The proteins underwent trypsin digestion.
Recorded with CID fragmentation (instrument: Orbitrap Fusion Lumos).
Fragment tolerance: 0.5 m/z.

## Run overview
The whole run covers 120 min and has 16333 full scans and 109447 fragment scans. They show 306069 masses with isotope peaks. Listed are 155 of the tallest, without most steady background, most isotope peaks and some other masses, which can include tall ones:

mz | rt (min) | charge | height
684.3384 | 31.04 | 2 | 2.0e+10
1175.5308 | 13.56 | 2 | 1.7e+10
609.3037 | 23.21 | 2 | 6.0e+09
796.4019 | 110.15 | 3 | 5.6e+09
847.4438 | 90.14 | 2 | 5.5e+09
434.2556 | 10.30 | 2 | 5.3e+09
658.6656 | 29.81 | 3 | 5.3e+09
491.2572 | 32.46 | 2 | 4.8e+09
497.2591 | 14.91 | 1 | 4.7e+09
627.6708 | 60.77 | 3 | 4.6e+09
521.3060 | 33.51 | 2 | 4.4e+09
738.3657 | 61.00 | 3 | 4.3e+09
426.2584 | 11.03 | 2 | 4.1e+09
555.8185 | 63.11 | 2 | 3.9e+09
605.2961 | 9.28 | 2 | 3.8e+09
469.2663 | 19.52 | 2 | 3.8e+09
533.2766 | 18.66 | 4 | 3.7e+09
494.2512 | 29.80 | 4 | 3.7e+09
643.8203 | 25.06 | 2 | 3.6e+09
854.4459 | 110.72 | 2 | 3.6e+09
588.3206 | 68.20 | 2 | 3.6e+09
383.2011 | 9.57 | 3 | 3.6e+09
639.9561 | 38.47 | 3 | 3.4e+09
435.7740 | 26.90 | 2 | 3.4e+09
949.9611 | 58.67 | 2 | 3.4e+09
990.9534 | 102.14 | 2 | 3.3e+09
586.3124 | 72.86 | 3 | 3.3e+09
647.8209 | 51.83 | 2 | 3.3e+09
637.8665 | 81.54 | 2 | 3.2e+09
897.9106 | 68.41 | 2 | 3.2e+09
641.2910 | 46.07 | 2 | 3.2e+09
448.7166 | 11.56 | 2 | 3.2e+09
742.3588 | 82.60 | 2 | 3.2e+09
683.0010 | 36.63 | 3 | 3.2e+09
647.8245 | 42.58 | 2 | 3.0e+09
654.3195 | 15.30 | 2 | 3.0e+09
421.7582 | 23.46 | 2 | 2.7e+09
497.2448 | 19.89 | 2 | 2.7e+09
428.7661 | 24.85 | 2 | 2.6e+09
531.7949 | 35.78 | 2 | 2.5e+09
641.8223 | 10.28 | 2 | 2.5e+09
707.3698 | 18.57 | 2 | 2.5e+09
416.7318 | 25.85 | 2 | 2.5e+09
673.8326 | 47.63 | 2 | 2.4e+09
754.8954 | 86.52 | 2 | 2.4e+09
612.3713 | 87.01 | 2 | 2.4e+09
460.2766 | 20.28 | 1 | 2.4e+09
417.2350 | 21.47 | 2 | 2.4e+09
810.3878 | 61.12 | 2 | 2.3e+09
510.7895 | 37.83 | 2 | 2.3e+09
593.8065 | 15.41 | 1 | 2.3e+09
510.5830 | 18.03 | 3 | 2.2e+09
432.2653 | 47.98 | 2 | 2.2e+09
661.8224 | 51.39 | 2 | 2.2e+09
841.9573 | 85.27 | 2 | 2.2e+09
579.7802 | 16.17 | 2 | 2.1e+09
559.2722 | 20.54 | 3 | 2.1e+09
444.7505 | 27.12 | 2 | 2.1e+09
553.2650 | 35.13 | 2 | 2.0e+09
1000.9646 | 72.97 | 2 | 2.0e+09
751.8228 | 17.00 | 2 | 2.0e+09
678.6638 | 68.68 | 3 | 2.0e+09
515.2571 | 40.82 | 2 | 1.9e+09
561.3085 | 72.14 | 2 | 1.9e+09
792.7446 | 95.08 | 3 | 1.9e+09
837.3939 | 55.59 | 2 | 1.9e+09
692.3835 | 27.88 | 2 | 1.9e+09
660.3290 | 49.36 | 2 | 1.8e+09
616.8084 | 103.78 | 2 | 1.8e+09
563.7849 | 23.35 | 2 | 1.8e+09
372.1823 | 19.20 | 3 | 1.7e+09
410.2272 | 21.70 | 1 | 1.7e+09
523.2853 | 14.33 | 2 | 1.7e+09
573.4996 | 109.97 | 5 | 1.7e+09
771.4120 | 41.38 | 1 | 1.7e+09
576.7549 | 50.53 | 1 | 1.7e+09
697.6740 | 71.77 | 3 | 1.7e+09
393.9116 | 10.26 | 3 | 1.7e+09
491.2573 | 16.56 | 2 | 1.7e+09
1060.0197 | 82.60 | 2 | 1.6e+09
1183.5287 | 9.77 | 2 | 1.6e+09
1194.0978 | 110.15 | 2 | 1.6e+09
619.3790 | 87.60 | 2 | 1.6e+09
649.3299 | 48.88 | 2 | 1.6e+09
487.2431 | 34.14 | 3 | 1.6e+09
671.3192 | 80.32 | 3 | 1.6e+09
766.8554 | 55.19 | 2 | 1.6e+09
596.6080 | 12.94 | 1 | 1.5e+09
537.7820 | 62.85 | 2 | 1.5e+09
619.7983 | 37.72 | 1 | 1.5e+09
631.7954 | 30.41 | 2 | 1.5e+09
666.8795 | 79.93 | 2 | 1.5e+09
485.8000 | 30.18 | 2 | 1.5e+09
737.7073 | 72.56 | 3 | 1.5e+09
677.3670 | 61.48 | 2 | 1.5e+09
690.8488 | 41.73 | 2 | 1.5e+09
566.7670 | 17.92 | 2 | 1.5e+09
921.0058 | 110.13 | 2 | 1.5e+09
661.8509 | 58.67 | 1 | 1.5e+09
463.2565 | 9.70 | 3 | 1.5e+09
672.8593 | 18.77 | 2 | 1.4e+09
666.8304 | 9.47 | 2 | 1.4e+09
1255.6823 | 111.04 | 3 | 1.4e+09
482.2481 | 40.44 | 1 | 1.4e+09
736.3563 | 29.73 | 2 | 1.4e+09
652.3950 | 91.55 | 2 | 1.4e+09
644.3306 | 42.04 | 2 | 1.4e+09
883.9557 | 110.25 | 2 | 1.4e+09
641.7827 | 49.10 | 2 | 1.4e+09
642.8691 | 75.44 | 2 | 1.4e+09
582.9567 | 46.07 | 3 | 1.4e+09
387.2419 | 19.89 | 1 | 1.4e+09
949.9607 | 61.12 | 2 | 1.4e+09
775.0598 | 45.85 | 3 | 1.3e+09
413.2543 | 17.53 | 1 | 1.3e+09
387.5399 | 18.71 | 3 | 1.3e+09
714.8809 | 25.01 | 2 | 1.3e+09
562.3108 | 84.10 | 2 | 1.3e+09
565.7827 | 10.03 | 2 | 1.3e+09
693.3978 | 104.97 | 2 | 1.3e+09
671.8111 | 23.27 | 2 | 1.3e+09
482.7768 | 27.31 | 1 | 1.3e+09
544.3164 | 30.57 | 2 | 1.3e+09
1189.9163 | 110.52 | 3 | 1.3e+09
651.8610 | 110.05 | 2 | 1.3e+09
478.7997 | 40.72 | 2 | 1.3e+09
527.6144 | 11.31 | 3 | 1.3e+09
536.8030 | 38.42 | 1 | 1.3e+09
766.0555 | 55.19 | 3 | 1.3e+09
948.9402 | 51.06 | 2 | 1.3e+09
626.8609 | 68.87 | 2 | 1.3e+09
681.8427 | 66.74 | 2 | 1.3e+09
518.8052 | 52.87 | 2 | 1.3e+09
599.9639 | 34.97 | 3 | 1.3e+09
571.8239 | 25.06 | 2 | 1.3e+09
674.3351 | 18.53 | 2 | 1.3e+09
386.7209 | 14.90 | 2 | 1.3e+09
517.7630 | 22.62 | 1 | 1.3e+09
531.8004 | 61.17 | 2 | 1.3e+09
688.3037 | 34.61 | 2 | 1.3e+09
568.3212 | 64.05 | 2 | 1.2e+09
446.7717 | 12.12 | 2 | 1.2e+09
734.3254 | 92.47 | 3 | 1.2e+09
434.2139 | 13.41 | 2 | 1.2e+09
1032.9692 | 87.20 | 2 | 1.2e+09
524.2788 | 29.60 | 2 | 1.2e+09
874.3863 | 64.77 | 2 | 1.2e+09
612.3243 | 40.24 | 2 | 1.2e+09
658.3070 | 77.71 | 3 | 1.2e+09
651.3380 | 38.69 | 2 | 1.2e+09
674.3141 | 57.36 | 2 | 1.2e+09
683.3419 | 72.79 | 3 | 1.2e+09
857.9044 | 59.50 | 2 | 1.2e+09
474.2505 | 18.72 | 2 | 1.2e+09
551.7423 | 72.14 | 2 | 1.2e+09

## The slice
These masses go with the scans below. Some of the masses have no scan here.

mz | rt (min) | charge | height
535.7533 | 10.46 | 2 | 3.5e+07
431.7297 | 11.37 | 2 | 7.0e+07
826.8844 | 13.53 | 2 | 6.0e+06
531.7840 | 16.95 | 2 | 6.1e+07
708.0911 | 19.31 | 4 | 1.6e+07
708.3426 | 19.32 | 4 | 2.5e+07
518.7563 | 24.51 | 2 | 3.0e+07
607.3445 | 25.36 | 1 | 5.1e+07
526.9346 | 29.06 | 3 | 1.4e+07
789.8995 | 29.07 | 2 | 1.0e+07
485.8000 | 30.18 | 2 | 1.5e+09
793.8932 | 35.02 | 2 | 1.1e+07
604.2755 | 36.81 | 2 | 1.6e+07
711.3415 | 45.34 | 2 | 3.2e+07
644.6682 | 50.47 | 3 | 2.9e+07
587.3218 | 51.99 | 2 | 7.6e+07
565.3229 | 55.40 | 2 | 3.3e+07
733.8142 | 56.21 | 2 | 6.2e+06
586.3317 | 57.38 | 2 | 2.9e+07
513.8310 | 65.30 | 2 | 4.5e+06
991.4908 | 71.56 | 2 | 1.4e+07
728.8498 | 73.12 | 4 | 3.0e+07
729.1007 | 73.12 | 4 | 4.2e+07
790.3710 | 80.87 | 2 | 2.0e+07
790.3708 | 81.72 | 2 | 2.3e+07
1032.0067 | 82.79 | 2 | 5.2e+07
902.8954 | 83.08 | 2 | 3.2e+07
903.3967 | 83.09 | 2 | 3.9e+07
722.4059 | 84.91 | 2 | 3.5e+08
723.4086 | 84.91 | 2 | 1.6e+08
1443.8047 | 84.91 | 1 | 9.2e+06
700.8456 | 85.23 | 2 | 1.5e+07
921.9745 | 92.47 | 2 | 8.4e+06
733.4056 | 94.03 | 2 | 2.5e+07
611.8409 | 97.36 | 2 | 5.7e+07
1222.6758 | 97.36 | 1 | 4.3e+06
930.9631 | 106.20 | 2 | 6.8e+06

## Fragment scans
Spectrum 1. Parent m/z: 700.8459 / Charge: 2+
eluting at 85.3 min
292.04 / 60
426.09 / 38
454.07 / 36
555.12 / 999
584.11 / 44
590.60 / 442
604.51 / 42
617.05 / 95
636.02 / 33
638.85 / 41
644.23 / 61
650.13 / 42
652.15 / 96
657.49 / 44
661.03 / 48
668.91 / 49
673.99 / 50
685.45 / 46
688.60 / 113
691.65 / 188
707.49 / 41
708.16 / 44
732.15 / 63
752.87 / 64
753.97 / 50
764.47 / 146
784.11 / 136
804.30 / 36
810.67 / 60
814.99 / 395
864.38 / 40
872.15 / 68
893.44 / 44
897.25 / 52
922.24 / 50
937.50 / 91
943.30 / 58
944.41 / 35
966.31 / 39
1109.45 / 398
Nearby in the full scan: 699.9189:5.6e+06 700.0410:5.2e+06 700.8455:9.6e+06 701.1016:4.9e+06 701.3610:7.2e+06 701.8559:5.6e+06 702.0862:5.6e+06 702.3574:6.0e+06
Peptide matches:
1) GYAPDLGYEFLR (almost certain, 98%)
Fragment assignments: y6 at 784.11, y7 +L at 897.25, y9 +PD at 1109.45, y9^2 at 555.12, y10^2 +A at 590.60, b3 +GYA at 292.04, b6 +PDL at 617.05, b7 +G at 673.99, b9 +YE at 966.31, precursor-18^2 at 691.65

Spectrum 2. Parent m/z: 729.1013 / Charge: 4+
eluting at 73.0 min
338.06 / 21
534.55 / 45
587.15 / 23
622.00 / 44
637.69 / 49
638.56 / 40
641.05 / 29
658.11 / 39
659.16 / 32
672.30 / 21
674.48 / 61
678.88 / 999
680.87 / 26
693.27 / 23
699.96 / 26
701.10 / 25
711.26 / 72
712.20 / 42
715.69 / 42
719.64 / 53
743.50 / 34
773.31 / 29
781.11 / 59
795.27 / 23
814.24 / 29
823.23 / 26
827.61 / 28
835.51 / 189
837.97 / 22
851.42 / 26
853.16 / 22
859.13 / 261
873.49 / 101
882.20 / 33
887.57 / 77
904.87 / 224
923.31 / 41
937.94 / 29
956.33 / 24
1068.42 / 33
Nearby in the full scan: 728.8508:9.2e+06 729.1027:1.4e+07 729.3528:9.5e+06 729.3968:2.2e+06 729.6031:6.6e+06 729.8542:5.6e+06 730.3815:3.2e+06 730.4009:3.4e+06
Peptide matches:
1) SIHAYIMGEHGDSEFAVWSHANVAGVK selected as M+1 (almost certain, 99%)
Fragment assignments: y6 at 587.15, y7 +A at 658.11, y8 +H at 795.27, y9 +S at 882.20, y10 +W at 1068.42, y13^2 +FAV at 693.27, y23^3 at 835.51, y25^3 +HA at 904.87, b3 +SIH at 338.06, b16^2 at 873.49, y16^2 or y24^3 at 859.13

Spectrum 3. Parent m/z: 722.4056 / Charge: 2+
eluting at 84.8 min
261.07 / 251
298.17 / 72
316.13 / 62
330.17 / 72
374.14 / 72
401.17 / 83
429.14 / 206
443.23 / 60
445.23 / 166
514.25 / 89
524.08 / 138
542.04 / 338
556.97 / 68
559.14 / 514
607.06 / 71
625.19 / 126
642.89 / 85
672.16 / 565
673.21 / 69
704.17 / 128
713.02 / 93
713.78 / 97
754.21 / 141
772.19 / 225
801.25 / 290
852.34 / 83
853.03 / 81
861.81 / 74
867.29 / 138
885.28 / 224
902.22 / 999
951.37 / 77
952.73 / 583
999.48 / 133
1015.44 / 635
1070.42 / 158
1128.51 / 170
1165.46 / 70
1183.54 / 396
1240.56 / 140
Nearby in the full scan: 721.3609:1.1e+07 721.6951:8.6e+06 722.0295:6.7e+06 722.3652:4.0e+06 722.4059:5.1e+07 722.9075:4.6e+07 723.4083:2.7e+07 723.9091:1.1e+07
Peptide matches:
1) VSEIITELNALGGK (almost certain, 99%)
Fragment assignments: y3 +GGK at 261.07, y4 +L at 374.14, y5 +A at 445.23, y6 +N at 559.14, y7 +L at 672.16, y8 +E at 801.25, y9 +T at 902.22, y10 +I at 1015.44, y11 +I at 1128.51, b3 +VSE at 316.13, b4 +I at 429.14, b5 +I at 542.04, b7 +TE at 772.19, b8 +L at 885.28, b9 +N at 999.48, b10 +A at 1070.42, b11 +L at 1183.54, b12 +G at 1240.56, b3-18 at 298.17, b5-18 at 524.08, b6-18 at 625.19, b7-18 at 754.21, b8-18 at 867.29, b11-18 at 1165.46, a5 at 514.25, a4 or y8^2 at 401.17, precursor-18^2 at 713.02, y7 M+1 at 673.21

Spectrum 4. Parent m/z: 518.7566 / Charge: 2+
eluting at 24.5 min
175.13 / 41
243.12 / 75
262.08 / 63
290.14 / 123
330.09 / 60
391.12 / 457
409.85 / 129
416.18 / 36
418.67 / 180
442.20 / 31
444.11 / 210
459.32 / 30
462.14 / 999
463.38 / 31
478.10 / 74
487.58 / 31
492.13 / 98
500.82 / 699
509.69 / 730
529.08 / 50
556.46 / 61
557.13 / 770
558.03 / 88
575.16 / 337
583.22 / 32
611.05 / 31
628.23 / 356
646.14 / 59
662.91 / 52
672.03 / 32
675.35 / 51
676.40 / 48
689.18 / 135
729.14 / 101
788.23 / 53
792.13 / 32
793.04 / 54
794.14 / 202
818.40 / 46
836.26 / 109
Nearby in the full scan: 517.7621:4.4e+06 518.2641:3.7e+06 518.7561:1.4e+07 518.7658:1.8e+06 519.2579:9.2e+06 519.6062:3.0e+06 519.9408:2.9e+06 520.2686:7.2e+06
Peptide matches:
1) EAFNLATDR (almost certain, 99%)
Fragment assignments: y1 +R at 175.13, y2 +D at 290.14, y3 +T at 391.12, y4 +A at 462.14, y5 +L at 575.16, y6 +N at 689.18, y7 +F at 836.26, y7^2 at 418.67, b6 at 646.14, y7-18 at 818.40, y7-18^2 at 409.85, b3-18 at 330.09, b5-18 at 557.13, b6-18 at 628.23, b7-18 at 729.14, b4-18 or y4-18 at 444.11, precursor-18^2 at 509.69, b5-18 M+1 at 558.03

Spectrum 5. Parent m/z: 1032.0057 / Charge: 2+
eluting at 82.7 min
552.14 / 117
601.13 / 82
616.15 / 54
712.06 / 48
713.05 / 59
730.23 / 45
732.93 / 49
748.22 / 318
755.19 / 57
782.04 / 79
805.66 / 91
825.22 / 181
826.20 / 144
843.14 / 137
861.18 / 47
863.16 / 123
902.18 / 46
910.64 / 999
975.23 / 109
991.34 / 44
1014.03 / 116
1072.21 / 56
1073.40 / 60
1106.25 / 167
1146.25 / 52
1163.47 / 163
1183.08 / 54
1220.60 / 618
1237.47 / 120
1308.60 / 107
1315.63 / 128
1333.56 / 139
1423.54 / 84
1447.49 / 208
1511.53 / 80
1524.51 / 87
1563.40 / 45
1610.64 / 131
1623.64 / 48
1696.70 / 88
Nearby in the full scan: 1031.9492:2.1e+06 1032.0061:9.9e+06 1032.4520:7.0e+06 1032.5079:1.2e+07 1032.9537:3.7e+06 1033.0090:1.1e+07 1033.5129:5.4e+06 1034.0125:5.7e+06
Peptide matches:
1) ELPIYNIGGDQDPVGQYGK (almost certain, 99%)
Fragment assignments: y5 at 552.14, y7 +PV at 748.22, y8 +D at 863.16, y9 +Q at 991.34, y10 +D at 1106.25, y11 +G at 1163.47, y12 +G at 1220.60, y13 +I at 1333.56, y14 +N at 1447.49, y15 +Y at 1610.64, y15^2 at 805.66, y17^2 +PI at 910.64, b5 at 616.15, b7 +NI at 843.14, b10 +GGD at 1072.21, b12 +QD at 1315.63, b14 +PV at 1511.53, b16 +GQ at 1696.70, y11-17 at 1146.25, b6-18 at 712.06, b6-17 at 713.05, b7-18 at 825.22

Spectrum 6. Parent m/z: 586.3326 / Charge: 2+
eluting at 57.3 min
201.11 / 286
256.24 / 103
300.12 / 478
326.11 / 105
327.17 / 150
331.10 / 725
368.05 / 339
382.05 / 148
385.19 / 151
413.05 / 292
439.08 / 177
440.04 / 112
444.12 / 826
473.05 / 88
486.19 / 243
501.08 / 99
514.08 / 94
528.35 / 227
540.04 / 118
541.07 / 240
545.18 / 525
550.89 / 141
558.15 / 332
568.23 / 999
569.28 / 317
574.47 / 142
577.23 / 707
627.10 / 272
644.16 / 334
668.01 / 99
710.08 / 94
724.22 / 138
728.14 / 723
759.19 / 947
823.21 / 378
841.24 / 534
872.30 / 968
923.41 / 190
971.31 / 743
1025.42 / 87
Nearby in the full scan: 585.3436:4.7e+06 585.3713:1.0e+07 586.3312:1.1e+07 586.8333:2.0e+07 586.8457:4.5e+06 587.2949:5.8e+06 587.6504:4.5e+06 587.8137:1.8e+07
Peptide matches:
1) AEVIDVTLPSK (almost certain, 99%)
Fragment assignments: y3 +PSK at 331.10, y4 +L at 444.12, y5 +T at 545.18, y6 +V at 644.16, y7 +D at 759.19, y8 +I at 872.30, y9 +V at 971.31, y9^2 at 486.19, y10^2 +E at 550.89, b2 +AE at 201.11, b3 +V at 300.12, b4 +I at 413.05, b6 +DV at 627.10, b7 +T at 728.14, b8 +L at 841.24, b10 +PS at 1025.42, b7-18 at 710.08, b8-18 at 823.21, a4 at 385.19, precursor-18^2 at 577.23

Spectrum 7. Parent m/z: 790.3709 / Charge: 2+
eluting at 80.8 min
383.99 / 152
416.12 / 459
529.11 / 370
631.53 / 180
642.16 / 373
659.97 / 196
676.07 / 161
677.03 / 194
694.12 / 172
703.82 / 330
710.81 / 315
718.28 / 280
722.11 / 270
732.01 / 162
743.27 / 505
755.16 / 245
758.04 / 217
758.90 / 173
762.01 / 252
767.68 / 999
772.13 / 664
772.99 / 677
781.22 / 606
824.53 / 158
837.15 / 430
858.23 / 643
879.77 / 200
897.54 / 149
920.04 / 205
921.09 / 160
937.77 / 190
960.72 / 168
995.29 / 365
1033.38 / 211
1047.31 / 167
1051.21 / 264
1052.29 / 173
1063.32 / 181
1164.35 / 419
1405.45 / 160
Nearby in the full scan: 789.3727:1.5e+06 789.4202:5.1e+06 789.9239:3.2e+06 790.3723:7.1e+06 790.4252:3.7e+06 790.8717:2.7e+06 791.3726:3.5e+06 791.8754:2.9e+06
Peptide matches:
1) C(nem)C(nem)QHDTILGIAR (almost certain, 99%)
Fragment assignments: y4 at 416.12, y5 +L at 529.11, y6 +I at 642.16, y7 +T at 743.27, y8 +D at 858.23, y9 +H at 995.29, y11^2 +C(nem)Q at 676.07, b4 at 722.11, b5 +D at 837.15, b7 +TI at 1051.21, b8 +L at 1164.35, b11 +GIA at 1405.45, b6-18 at 920.04, b7-18 at 1033.38, a4 at 694.12, precursor-18^2 at 781.22, b7 M+1 at 1052.29

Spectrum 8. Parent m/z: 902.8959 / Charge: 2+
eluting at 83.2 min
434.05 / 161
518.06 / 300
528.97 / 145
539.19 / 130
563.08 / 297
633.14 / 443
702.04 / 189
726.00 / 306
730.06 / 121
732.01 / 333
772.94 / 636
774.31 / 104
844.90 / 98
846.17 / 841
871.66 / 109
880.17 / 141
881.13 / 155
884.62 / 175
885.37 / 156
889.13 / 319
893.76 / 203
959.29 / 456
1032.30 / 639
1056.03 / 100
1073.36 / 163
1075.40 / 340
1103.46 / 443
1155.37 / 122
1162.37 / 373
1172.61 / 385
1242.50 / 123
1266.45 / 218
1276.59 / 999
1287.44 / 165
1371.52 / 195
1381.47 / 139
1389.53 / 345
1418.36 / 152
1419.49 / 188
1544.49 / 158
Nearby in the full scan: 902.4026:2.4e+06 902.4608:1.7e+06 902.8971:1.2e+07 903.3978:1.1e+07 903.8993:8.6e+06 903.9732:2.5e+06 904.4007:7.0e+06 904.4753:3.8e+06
Peptide matches:
1) DGNEINSWYYETWK (almost certain, 99%)
Fragment assignments: y3 +TWK at 434.05, y4 +E at 563.08, y5 +Y at 726.00, y6 +Y at 889.13, y7 +W at 1075.40, y8 +S at 1162.37, y9 +N at 1276.59, y10 +I at 1389.53, b5 at 528.97, b7 +NS at 730.06, b10 +WYY at 1242.50, b11 or y10-18 at 1371.52, precursor-18^2 at 893.76

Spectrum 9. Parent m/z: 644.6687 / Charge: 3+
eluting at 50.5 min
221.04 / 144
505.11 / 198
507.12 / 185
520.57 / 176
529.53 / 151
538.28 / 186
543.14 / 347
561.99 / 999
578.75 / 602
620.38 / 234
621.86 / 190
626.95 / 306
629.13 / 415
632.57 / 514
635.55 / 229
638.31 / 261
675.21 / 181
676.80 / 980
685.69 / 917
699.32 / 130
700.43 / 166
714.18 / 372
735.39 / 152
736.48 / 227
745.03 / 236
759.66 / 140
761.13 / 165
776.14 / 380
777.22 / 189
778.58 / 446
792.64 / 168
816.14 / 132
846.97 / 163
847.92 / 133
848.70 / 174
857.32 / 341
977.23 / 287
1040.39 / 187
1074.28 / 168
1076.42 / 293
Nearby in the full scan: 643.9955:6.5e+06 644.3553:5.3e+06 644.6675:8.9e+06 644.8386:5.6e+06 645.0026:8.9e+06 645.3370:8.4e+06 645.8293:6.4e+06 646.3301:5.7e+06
Peptide matches:
1) VRPDIYNGGLATIGENSR (highly likely, 90%)
Fragment assignments: y4 at 505.11, y5 +G at 561.99, y6 +I at 675.21, y7 +T at 776.14, y11 at 1074.28, b10^2 at 543.14, b11^2 +A at 578.75, b12^2 +T at 629.13, b13^2 +I at 685.69, b14^2 +G at 714.18, b15^2 +E at 778.58, b12-18^2 at 620.38, y13^2 or b13-18^2 at 676.80, y7 M+1 at 777.22

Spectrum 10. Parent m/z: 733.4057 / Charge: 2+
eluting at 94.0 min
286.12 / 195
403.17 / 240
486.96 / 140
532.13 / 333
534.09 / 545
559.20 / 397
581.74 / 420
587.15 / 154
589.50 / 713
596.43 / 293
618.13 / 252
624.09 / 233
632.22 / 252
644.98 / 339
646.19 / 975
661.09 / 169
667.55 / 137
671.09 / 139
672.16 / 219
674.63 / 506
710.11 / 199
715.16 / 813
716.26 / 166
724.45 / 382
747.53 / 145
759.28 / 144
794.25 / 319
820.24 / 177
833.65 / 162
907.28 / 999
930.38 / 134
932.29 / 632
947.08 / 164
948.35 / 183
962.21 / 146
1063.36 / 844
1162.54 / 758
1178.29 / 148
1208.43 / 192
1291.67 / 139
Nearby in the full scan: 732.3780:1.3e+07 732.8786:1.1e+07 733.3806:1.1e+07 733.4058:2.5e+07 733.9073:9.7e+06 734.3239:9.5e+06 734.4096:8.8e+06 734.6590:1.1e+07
Peptide matches:
1) YRTLPYIGVVEGV (almost certain, 98%)
Fragment assignments: y4 at 403.17, y6 +GV at 559.20, y7 +I at 672.16, y9 +PY at 932.29, b4 at 534.09, b6 +PY at 794.25, b7 +I at 907.28, b9 +GV at 1063.36, b9^2 at 532.13, b10 +V at 1162.54, b10^2 at 581.74, b11^2 +E at 646.19, b12^2 +G at 674.63, precursor-18^2 at 724.45

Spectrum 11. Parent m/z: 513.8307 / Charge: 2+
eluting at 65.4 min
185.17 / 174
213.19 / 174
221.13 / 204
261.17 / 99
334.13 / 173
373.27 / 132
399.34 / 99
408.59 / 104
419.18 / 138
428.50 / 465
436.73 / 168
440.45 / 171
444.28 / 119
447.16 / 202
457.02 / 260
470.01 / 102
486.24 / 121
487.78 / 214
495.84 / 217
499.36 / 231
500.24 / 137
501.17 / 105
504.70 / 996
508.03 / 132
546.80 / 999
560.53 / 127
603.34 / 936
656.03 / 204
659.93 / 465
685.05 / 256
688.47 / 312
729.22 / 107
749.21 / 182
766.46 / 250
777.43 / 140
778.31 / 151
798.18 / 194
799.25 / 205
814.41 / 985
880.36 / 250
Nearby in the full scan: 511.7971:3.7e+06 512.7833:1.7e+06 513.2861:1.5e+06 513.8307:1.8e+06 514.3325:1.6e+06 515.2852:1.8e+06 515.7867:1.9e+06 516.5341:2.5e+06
Peptide matches: unassigned

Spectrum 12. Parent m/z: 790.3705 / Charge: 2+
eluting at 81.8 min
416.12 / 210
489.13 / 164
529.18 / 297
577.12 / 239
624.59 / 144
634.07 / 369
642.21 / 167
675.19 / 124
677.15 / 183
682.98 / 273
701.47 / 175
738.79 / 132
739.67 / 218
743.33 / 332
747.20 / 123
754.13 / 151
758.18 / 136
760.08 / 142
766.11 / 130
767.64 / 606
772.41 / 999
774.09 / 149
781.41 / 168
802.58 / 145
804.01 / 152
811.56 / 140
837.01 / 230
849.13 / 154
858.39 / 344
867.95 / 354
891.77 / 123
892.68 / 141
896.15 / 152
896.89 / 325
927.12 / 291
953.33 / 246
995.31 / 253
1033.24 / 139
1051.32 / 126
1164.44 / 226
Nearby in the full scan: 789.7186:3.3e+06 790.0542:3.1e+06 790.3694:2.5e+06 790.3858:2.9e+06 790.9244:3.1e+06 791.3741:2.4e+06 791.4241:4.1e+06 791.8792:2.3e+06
Same precursor as scan 7. Shared peaks include that scan's b7, b8, y4, y5, y6, y7, y8 and y9.
Peptide matches:
1) C(nem)C(nem)QHDTILGIAR (almost certain, 99%)
Fragment assignments: y4 at 416.12, y5 +L at 529.18, y6 +I at 642.21, y7 +T at 743.33, y8 +D at 858.39, y9 +H at 995.31, b5 at 837.01, b7 +TI at 1051.32, b8 +L at 1164.44, b7-18 at 1033.24, precursor-18^2 at 781.41

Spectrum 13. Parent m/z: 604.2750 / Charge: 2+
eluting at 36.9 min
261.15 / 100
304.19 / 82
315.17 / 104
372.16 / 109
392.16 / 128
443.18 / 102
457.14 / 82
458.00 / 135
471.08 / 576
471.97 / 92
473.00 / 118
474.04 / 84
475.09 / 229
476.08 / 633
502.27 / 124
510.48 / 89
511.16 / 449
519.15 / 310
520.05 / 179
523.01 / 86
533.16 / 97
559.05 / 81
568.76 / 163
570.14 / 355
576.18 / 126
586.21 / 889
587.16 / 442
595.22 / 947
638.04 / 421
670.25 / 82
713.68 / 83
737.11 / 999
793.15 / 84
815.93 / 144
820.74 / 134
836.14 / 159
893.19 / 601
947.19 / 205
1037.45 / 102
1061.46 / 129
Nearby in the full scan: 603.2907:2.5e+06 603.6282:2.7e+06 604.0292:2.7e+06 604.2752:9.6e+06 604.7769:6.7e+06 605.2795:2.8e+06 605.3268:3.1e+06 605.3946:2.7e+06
Peptide matches:
1) DAQGVVDMMNK (almost certain, 99%)
Fragment assignments: y2 +NK at 261.15, y3 +M at 392.16, y4 +M at 523.01, y5 +D at 638.04, y6 +V at 737.11, y7 +V at 836.14, y8 +G at 893.19, y9^2 +Q at 511.16, b3 +DAQ at 315.17, b4 +G at 372.16, b5 +V at 471.08, b6 +V at 570.14, b9 +DMM at 947.19, precursor-18^2 at 595.22, b5 M+1 at 471.97

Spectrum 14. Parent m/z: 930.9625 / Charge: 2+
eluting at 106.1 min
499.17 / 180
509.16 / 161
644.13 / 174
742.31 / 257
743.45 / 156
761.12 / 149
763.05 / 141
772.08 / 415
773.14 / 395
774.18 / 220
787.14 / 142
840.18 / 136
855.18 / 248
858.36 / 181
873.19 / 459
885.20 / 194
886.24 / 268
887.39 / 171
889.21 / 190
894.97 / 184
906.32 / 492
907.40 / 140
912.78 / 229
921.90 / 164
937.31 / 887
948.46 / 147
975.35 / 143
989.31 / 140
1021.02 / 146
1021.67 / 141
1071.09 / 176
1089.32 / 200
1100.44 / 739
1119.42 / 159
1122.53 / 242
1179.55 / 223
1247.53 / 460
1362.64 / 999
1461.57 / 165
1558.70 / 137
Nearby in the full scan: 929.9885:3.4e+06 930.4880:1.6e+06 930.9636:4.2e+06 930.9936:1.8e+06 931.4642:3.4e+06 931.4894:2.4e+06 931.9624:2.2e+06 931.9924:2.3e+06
Peptide matches:
1) ATINVDFYPM(ox)LAGSAFK (almost certain, 99%)
Fragment assignments: y5 at 509.16, y9 at 937.31, y10 +Y at 1100.44, y11 +F at 1247.53, y12 +D at 1362.64, y13 +V at 1461.57, b5 at 499.17, y14-17 at 1558.70, b8-18 at 906.32, precursor-18^2 at 921.90, b8-18 M+1 at 907.40

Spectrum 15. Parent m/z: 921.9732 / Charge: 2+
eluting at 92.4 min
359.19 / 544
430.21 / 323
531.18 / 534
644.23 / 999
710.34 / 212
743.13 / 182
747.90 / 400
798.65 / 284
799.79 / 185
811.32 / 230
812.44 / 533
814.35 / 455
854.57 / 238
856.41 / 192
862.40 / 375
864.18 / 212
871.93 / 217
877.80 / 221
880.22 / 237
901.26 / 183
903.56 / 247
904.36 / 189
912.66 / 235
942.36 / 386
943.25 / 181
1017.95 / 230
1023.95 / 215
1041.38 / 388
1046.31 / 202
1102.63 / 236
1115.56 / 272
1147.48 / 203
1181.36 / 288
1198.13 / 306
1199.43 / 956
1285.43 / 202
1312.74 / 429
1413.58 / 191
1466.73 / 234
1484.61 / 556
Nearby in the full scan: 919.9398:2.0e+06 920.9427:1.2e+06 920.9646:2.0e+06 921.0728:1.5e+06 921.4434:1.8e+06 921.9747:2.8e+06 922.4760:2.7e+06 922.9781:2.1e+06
Peptide matches:
1) IDTDLDEVQAVITAPSR (almost certain, 99%)
Fragment assignments: y3 +PSR at 359.19, y4 +A at 430.21, y5 +T at 531.18, y6 +I at 644.23, y8 +AV at 814.35, y9 +Q at 942.36, y10 +V at 1041.38, y12 +DE at 1285.43, b8 at 901.26, b11 +QAV at 1199.43, b13 +IT at 1413.58, b14 +A at 1484.61, y16-18^2 at 856.41, b11-18 at 1181.36, precursor-18^2 at 912.66, y9 M+1 at 943.25

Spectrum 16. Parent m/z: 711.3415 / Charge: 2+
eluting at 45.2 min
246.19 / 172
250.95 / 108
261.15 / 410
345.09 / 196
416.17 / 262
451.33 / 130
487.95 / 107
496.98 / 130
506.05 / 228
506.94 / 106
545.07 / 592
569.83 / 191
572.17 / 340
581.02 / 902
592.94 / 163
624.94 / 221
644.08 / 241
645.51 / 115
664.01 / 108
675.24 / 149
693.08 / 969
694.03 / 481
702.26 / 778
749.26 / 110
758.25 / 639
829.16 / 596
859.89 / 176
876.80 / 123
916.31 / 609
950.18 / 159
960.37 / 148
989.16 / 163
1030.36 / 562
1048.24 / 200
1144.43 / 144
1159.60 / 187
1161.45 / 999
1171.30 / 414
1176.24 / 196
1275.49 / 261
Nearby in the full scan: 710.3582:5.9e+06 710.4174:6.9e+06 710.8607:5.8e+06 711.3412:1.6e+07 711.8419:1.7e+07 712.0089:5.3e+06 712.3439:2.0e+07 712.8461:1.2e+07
Peptide matches:
1) MEMNSANVEAVVK (almost certain, 99%)
Fragment assignments: y2 +VK at 246.19, y3 +V at 345.09, y4 +A at 416.17, y5 +E at 545.07, y6 +V at 644.08, y7 +N at 758.25, y8 +A at 829.16, y9 +S at 916.31, y10 +N at 1030.36, y11 +M at 1161.45, y11^2 at 581.02, y12^2 +E at 645.51, b2 +ME at 261.15, b4 +MN at 506.05, b5 +S at 592.94, b6 +A at 664.01, b11 at 1176.24, b12 +V at 1275.49, y11-17 at 1144.43, b4-18 at 487.95, b9-17 at 989.16, precursor-18^2 at 702.26

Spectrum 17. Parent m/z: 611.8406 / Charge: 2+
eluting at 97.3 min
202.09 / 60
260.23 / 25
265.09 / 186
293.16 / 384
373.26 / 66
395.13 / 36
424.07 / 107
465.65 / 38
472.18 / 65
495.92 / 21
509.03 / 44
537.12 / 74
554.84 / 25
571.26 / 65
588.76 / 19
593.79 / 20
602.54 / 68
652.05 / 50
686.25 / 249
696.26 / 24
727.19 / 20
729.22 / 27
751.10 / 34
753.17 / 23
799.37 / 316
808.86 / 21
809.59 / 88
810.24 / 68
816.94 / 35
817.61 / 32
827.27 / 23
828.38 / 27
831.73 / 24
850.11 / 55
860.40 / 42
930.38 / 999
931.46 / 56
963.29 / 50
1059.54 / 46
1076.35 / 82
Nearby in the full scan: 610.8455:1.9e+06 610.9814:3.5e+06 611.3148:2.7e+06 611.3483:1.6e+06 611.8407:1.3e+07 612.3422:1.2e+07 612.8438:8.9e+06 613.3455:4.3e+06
Peptide matches:
1) YEMLDVVLIK (almost certain, 99%)
Fragment assignments: y2 +IK at 260.23, y3 +L at 373.26, y4 +V at 472.18, y5 +V at 571.26, y6 +D at 686.25, y7 +L at 799.37, y8 +M at 930.38, y8^2 at 465.65, y9 +E at 1059.54, b2 +YE at 293.16, b3 +M at 424.07, b4 +L at 537.12, b5 +D at 652.05, b6 +V at 751.10, b7 +V at 850.11, b8 +L at 963.29, b9 +I at 1076.35, a2 at 265.09, a4 at 509.03, y8 M+1 at 931.46

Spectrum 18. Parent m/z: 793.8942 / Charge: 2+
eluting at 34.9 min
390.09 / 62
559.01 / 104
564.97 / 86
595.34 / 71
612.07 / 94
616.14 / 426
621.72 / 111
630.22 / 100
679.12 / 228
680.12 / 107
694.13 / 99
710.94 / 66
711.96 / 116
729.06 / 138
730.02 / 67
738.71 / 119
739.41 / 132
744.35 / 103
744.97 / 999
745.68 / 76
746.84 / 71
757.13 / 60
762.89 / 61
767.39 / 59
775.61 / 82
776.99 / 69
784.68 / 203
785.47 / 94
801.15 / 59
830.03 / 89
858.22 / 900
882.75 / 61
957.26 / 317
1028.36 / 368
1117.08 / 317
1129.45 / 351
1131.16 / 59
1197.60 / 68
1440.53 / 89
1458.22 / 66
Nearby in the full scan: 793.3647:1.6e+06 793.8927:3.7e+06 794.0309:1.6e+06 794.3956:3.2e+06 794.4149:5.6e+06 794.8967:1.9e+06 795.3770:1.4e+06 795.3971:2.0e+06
Peptide matches:
1) NDDLTAVGGKPEGWK (almost certain, 99%)
Fragment assignments: y3 +GWK at 390.09, y5 +PE at 616.14, y6 +K at 744.35, y7 +G at 801.15, y8 +G at 858.22, y9 +V at 957.26, y10 +A at 1028.36, y11 +T at 1129.45, y11^2 at 564.97, y12^2 +L at 621.72, y13^2 +D at 679.12, b5 at 559.01, b6 +A at 630.22, b7 +V at 729.06, b12 at 1197.60, b14 +GW at 1440.53, b6-18 at 612.07, b7-17 or b14-18^2 at 711.96, precursor-18^2 at 784.68, b7 M+1 at 730.02

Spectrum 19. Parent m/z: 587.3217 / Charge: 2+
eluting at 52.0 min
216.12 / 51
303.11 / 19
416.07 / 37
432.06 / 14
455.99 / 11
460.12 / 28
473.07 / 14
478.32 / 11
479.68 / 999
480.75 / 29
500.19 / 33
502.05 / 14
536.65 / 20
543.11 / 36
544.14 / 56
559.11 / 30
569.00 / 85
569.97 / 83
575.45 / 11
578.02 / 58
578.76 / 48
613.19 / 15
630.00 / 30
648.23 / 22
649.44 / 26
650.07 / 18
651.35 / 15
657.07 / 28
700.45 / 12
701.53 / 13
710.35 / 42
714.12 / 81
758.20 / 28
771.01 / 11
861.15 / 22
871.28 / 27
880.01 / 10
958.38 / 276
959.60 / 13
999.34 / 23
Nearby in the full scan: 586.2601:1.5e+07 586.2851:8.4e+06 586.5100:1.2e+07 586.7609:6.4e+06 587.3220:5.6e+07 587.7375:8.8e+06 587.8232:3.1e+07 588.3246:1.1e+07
Peptide matches:
1) TNPFGLQIQR (almost certain, 99%)
Fragment assignments: y3 +IQR at 416.07, y4 +Q at 544.14, y6 +GL at 714.12, y8 +PF at 958.38, y8^2 at 479.68, b2 +TN at 216.12, b4 +PF at 460.12, b6 +GL at 630.00, b7 +Q at 758.20, b8 +I at 871.28, b9 +Q at 999.34

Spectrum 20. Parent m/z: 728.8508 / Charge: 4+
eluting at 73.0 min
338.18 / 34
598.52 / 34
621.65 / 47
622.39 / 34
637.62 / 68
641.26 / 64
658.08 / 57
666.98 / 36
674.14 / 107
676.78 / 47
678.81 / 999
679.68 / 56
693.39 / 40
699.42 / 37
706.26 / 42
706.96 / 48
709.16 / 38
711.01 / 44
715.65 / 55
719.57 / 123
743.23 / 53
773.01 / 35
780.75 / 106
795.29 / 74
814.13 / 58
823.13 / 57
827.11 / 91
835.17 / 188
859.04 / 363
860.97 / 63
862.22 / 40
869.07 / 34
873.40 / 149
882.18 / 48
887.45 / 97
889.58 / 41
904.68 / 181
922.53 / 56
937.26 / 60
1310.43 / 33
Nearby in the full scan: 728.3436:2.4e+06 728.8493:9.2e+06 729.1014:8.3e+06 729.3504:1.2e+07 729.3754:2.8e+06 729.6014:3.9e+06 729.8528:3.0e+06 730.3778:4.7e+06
Peptide matches:
1) SIHAYIMGEHGDSEFAVWSHANVAGVK (almost certain, 99%)
Fragment assignments: y7 at 658.08, y8 +H at 795.29, y9 +S at 882.18, y13^2 at 693.39, y17^2 at 887.45, y18^3 +H at 637.62, y23^3 at 835.17, y25^3 +HA at 904.68, b3 +SIH at 338.18, y7-17 at 641.26, y16^2 or y24^3 at 859.04, b16^2 or b8 at 873.40

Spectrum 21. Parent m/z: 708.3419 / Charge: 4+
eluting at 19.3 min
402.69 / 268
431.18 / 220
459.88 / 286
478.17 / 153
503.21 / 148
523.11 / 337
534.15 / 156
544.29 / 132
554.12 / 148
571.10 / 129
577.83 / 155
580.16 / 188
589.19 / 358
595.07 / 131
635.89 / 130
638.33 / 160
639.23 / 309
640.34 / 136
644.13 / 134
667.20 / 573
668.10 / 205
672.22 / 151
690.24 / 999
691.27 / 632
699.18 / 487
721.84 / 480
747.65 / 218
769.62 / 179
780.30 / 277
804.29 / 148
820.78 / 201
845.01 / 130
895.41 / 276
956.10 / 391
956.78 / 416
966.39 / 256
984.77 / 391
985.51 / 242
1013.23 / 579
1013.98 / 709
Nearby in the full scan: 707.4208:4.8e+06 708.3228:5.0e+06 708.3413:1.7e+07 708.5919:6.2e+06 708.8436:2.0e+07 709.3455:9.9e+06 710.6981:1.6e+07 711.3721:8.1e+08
Peptide matches:
1) RVLGQLHGGPSSC(nem)SATGTNRSDQYGR selected as M+1 (highly likely, 90%)
Fragment assignments: y4 at 523.11, y5 +D at 638.33, y14^2 at 820.78, y17^2 +PSS at 956.78, y18^2 +G at 984.77, y19^2 +G at 1013.23, y20^3 +H at 721.84, b6 at 667.20, b7 +H at 804.29, b7^2 at 402.69, b8^2 +G at 431.18, b9^2 +G at 459.88, b6 M+1 at 668.10

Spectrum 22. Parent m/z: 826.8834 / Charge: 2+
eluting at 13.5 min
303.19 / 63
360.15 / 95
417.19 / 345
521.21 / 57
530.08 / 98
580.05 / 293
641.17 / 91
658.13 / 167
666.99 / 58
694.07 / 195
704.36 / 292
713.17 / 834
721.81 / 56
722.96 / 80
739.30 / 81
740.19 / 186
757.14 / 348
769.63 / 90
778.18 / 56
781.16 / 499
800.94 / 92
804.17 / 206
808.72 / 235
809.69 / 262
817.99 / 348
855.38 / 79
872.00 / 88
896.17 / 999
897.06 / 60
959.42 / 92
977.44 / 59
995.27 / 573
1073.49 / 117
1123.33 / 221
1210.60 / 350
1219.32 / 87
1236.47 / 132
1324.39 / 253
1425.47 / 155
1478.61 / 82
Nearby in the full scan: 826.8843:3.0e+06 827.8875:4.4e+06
Peptide matches:
1) NITNSQVDSNYGGQR (almost certain, 99%)
Fragment assignments: y2 +QR at 303.19, y3 +G at 360.15, y4 +G at 417.19, y5 +Y at 580.05, y6 +N at 694.07, y7 +S at 781.16, y8 +D at 896.17, y9 +V at 995.27, y10 +Q at 1123.33, y11 +S at 1210.60, y12 +N at 1324.39, y13 +T at 1425.47, y13^2 at 713.17, y14^2 +I at 769.63, b5 at 530.08, b6 +Q at 658.13, b7 +V at 757.14, b8 +D at 872.00, b9 +S at 959.42, b10 +N at 1073.49, b11 +Y at 1236.47, b14 +GGQ at 1478.61, y9-18 at 977.44, y13-18^2 at 704.36, b6-17 at 641.17, b7-18 at 739.30, b7-17 at 740.19, b8-17 at 855.38, b11-17 at 1219.32, precursor-18^2 at 817.99, y8 M+1 at 897.06

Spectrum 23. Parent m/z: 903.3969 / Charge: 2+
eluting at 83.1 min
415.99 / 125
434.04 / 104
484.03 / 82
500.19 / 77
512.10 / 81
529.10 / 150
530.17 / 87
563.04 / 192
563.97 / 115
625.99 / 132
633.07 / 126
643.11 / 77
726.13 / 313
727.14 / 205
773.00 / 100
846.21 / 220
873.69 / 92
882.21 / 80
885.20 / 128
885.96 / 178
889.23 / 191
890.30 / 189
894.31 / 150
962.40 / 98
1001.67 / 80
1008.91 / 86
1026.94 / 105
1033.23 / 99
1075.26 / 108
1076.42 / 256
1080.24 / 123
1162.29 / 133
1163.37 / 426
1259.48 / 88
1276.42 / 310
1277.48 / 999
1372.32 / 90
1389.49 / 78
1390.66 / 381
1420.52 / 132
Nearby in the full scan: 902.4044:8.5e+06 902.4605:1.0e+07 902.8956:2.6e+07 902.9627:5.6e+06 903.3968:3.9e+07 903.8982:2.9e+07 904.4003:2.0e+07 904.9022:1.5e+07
Peptide matches:
1) DGNEINSWYYETWK selected as M+1 (highly likely, 95%)
Fragment assignments: y3 +TWK at 434.04, y4 +E at 563.04, y5 +Y at 726.13, y6 +Y at 889.23, y7 +W at 1075.26, y8 +S at 1162.29, y9 +N at 1276.42, y10 +I at 1389.49, b4 at 415.99, b5 +I at 529.10, b6 +N at 643.11, b5-17 at 512.10, b6-17 at 625.99

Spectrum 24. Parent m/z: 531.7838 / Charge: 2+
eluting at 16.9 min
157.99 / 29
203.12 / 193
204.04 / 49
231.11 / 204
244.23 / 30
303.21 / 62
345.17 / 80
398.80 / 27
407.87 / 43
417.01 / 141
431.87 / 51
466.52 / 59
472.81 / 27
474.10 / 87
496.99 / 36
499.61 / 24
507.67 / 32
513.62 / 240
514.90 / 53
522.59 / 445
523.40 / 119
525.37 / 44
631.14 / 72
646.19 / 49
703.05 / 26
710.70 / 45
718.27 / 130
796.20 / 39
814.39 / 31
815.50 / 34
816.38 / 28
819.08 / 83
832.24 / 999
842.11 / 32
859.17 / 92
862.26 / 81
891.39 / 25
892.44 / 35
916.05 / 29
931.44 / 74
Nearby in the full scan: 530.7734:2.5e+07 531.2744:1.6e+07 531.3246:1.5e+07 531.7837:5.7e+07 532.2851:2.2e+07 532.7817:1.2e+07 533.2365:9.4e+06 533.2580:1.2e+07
Peptide matches:
1) MVNSTLNVGK (almost certain, 99%)
Fragment assignments: y3 +VGK at 303.21, y4 +N at 417.01, y6 +TL at 631.14, y7 +S at 718.27, y8 +N at 832.24, y9 +V at 931.44, b2 +MV at 231.11, b3 +N at 345.17, b4 +S at 431.87, b6 +TL at 646.19, b8 +NV at 859.17, y8-18 at 814.39, a2 at 203.12, precursor-18^2 at 522.59

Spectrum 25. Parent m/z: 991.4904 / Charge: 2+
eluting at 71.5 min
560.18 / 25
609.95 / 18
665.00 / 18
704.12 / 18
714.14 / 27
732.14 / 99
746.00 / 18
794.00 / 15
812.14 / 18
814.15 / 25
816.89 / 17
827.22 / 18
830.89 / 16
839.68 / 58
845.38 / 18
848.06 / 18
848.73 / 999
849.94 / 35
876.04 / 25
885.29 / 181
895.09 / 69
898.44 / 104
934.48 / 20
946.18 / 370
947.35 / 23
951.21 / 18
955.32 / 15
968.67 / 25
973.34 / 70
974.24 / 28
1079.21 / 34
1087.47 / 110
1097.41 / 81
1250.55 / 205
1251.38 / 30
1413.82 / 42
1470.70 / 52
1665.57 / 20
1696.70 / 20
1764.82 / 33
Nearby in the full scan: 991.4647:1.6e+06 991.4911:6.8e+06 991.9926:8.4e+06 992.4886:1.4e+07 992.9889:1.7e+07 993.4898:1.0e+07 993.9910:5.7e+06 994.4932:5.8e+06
Peptide matches:
1) GEVPEGYYTTPLDTAAVAK (almost certain, 99%)
Fragment assignments: y6 at 560.18, y9 +PLD at 885.29, y11 +TT at 1087.47, y12 +Y at 1250.55, y13 +Y at 1413.82, y14 +G at 1470.70, y16 +PE at 1696.70, y16^2 at 848.73, y17^2 +V at 898.44, b7 at 732.14, b8 +Y at 895.09, b10 +TT at 1097.41, b16 at 1665.57, b17 +V at 1764.82, b7-18 at 714.14, b10-18 at 1079.21, y12 M+1 at 1251.38

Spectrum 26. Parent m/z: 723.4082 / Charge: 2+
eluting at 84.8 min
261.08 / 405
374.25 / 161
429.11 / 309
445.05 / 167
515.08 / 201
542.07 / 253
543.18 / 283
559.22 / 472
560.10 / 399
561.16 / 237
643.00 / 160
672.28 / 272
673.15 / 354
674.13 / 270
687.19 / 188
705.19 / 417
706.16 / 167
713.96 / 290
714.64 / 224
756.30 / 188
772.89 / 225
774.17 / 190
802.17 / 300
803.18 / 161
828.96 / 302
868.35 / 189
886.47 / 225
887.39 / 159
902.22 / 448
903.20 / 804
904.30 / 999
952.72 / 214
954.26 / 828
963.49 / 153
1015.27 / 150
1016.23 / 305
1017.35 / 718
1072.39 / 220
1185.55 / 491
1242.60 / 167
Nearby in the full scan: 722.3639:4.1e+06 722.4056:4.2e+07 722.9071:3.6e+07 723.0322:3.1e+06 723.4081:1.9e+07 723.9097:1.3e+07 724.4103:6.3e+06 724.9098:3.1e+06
Peptide matches:
1) VSEIITELNALGGK selected as M+2 (almost certain, 99%)
Fragment assignments: y3 +GGK at 261.08, y4 +L at 374.25, y5 +A at 445.05, y6 +N at 559.22, y7 +L at 672.28, y9 +TE at 902.22, y13^2 at 673.15, b4 at 429.11, b5 +I at 542.07

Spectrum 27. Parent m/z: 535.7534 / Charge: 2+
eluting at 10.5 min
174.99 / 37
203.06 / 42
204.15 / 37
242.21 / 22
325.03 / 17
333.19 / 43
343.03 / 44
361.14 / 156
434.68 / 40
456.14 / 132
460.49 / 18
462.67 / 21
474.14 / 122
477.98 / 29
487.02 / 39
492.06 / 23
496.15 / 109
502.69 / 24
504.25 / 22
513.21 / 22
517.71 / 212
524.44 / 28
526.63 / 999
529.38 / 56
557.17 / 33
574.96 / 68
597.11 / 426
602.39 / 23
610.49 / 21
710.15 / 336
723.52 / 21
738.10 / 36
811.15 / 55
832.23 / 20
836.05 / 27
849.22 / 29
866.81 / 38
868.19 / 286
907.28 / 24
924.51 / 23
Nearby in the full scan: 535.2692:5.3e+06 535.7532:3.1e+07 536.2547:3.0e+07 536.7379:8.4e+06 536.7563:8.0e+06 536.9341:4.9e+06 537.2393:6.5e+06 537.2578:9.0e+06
Peptide matches:
1) DSGTITYEGK (almost certain, 99%)
Fragment assignments: y4 at 496.15, y5 +T at 597.11, y6 +I at 710.15, y8 +GT at 868.19, y8^2 at 434.68, b2 +DS at 203.06, b4 +GT at 361.14, b5 +I at 474.14, b6 +T at 574.96, b7 +Y at 738.10, b4-18 at 343.03, b5-18 at 456.14, b6-18 at 557.17, b8-18 at 849.22, a2 at 174.99, precursor-18^2 at 526.63

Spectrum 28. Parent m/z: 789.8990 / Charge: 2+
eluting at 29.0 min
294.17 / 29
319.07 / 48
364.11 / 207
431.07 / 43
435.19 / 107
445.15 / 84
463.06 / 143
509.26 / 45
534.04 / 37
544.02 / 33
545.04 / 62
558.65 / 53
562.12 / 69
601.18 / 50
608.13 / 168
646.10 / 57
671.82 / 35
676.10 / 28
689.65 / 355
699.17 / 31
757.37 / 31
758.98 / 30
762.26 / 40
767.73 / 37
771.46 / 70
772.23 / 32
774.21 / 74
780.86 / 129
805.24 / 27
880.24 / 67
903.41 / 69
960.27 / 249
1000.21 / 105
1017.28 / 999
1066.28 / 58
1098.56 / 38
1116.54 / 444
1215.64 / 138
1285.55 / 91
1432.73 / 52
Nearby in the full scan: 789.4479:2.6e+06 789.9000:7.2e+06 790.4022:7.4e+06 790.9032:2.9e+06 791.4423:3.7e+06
Peptide matches:
1) SLYVVGGEQTNHFK (almost certain, 99%)
Fragment assignments: y2 +FK at 294.17, y3 +H at 431.07, y4 +N at 545.04, y5 +T at 646.10, y6 +Q at 774.21, y7 +E at 903.41, y8 +G at 960.27, y9 +G at 1017.28, y9^2 at 509.26, y10 +V at 1116.54, y10^2 at 558.65, y11 +V at 1215.64, y11^2 at 608.13, y12^2 +Y at 689.65, b3 +SLY at 364.11, b4 +V at 463.06, b5 +V at 562.12, b7 +GG at 676.10, b8 +E at 805.24, b12 at 1285.55, b13 +F at 1432.73, y9-17 at 1000.21, y10-18 at 1098.56, b4-18 at 445.15, b5-18 at 544.02, b6-18 at 601.18, a4 at 435.19, a5 at 534.04, precursor-18^2 at 780.86

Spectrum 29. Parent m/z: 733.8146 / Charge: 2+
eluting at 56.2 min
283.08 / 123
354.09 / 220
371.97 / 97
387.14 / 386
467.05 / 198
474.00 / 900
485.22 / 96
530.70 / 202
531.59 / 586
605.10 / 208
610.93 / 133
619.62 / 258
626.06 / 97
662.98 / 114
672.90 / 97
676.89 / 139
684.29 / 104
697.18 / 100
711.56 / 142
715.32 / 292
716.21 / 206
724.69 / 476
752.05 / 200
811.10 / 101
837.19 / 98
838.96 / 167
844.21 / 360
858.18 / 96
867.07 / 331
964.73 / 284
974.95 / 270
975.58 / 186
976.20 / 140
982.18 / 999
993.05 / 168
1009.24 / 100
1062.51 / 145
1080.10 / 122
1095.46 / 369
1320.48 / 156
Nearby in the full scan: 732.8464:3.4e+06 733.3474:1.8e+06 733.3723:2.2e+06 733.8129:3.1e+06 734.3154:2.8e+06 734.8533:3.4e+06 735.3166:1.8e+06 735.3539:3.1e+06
Peptide matches:
1) EGNAIDDFMSPDR (almost certain, 99%)
Fragment assignments: y3 +PDR at 387.14, y4 +S at 474.00, y5 +M at 605.10, y6 +F at 752.05, y7 +D at 867.07, y8 +D at 982.18, y9 +I at 1095.46, b4 at 371.97, b5 +I at 485.22, b7 +DD at 715.32, b9 +FM at 993.05, b10 +S at 1080.10, b3-18 at 283.08, b4-18 at 354.09, b5-18 at 467.05, b7-18 at 697.18, b8-18 at 844.21, b9-17 at 976.20, precursor-18^2 at 724.69

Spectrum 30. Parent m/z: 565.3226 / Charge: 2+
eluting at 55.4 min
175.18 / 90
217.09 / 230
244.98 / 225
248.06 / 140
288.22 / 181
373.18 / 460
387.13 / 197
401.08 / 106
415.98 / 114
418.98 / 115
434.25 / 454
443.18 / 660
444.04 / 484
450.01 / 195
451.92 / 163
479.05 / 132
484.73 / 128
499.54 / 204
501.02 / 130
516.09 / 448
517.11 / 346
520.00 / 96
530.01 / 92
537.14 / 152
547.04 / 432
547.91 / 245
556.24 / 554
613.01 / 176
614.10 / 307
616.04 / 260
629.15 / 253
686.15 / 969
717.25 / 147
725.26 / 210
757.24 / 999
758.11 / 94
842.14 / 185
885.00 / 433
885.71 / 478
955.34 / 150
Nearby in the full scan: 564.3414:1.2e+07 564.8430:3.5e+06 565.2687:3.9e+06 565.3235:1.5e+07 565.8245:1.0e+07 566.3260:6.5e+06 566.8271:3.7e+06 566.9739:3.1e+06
Peptide matches:
1) MLQAGIEVIR (almost certain, 99%)
Fragment assignments: y1 +R at 175.18, y2 +I at 288.22, y3 +V at 387.13, y4 +E at 516.09, y5 +I at 629.15, y6 +G at 686.15, y7 +A at 757.24, y8^2 +Q at 443.18, y9^2 +L at 499.54, b2 +ML at 244.98, b3 +Q at 373.18, b5 +AG at 501.02, b6 +I at 614.10, b8 +EV at 842.14, b9 +I at 955.34, b7-18 at 725.26, a2 at 217.09, a4 at 415.98, precursor-18^2 at 556.24, y7 M+1 at 758.11

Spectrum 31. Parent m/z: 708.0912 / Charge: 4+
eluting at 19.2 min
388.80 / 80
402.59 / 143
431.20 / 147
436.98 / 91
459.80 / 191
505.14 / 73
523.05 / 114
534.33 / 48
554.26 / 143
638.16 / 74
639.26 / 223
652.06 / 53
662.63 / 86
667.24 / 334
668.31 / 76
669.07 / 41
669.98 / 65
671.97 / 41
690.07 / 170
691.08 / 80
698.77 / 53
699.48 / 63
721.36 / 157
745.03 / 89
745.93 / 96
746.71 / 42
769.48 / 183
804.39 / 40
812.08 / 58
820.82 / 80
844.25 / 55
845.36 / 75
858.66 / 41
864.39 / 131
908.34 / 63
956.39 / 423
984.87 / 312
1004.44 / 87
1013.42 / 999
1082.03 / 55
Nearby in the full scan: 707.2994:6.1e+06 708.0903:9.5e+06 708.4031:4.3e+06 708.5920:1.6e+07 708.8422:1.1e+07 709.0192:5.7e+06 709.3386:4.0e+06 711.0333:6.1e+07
Peptide matches:
1) RVLGQLHGGPSSC(nem)SATGTNRSDQYGR (highly likely, 90%)
Fragment assignments: y4 at 523.05, y5 +D at 638.16, y14^2 at 820.82, y15^2 +S at 864.39, y17^2 +PS at 956.39, y18^2 +G at 984.87, y19^2 +G at 1013.42, y20^2 +H at 1082.03, b5 at 554.26, b6 +L at 667.24, b7 +H at 804.39, b7^2 at 402.59, b8^2 +G at 431.20, b9^2 +G at 459.80, y4-18 at 505.14, y19-18^2 at 1004.44, a6 at 639.26, b6 M+1 at 668.31

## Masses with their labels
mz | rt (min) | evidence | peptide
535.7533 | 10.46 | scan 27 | DSGTITYEGK
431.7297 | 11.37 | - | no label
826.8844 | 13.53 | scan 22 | NITNSQVDSNYGGQR
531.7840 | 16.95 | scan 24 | MVNSTLNVGK
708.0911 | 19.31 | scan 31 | RVLGQLHGGPSSC(nem)SATGTNRSDQYGR
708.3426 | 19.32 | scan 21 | RVLGQLHGGPSSC(nem)SATGTNRSDQYGR selected as M+1
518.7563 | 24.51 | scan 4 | EAFNLATDR
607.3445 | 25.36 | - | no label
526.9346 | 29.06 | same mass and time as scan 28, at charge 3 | SLYVVGGEQTNHFK
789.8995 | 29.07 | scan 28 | SLYVVGGEQTNHFK
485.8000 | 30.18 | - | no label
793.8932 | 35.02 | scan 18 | NDDLTAVGGKPEGWK
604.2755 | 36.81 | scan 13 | DAQGVVDMMNK
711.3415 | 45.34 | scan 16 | MEMNSANVEAVVK
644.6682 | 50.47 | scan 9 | VRPDIYNGGLATIGENSR
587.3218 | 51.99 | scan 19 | TNPFGLQIQR
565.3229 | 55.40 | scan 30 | MLQAGIEVIR
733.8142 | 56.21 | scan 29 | EGNAIDDFMSPDR
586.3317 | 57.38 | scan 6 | AEVIDVTLPSK
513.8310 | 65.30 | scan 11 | no label
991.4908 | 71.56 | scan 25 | GEVPEGYYTTPLDTAAVAK
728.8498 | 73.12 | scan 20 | SIHAYIMGEHGDSEFAVWSHANVAGVK
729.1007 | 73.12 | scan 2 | SIHAYIMGEHGDSEFAVWSHANVAGVK selected as M+1
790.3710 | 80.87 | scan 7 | C(nem)C(nem)QHDTILGIAR
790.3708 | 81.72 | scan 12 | C(nem)C(nem)QHDTILGIAR
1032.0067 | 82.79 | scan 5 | ELPIYNIGGDQDPVGQYGK
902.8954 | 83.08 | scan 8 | DGNEINSWYYETWK
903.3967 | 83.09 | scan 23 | DGNEINSWYYETWK selected as M+1
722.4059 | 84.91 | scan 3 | VSEIITELNALGGK
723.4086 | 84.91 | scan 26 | VSEIITELNALGGK selected as M+2
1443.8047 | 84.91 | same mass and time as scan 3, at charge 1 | VSEIITELNALGGK
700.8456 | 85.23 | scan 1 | GYAPDLGYEFLR
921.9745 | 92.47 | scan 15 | IDTDLDEVQAVITAPSR
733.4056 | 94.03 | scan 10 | YRTLPYIGVVEGV
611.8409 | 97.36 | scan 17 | YEMLDVVLIK
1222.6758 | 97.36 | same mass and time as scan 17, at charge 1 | YEMLDVVLIK
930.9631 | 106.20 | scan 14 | ATINVDFYPM(ox)LAGSAFK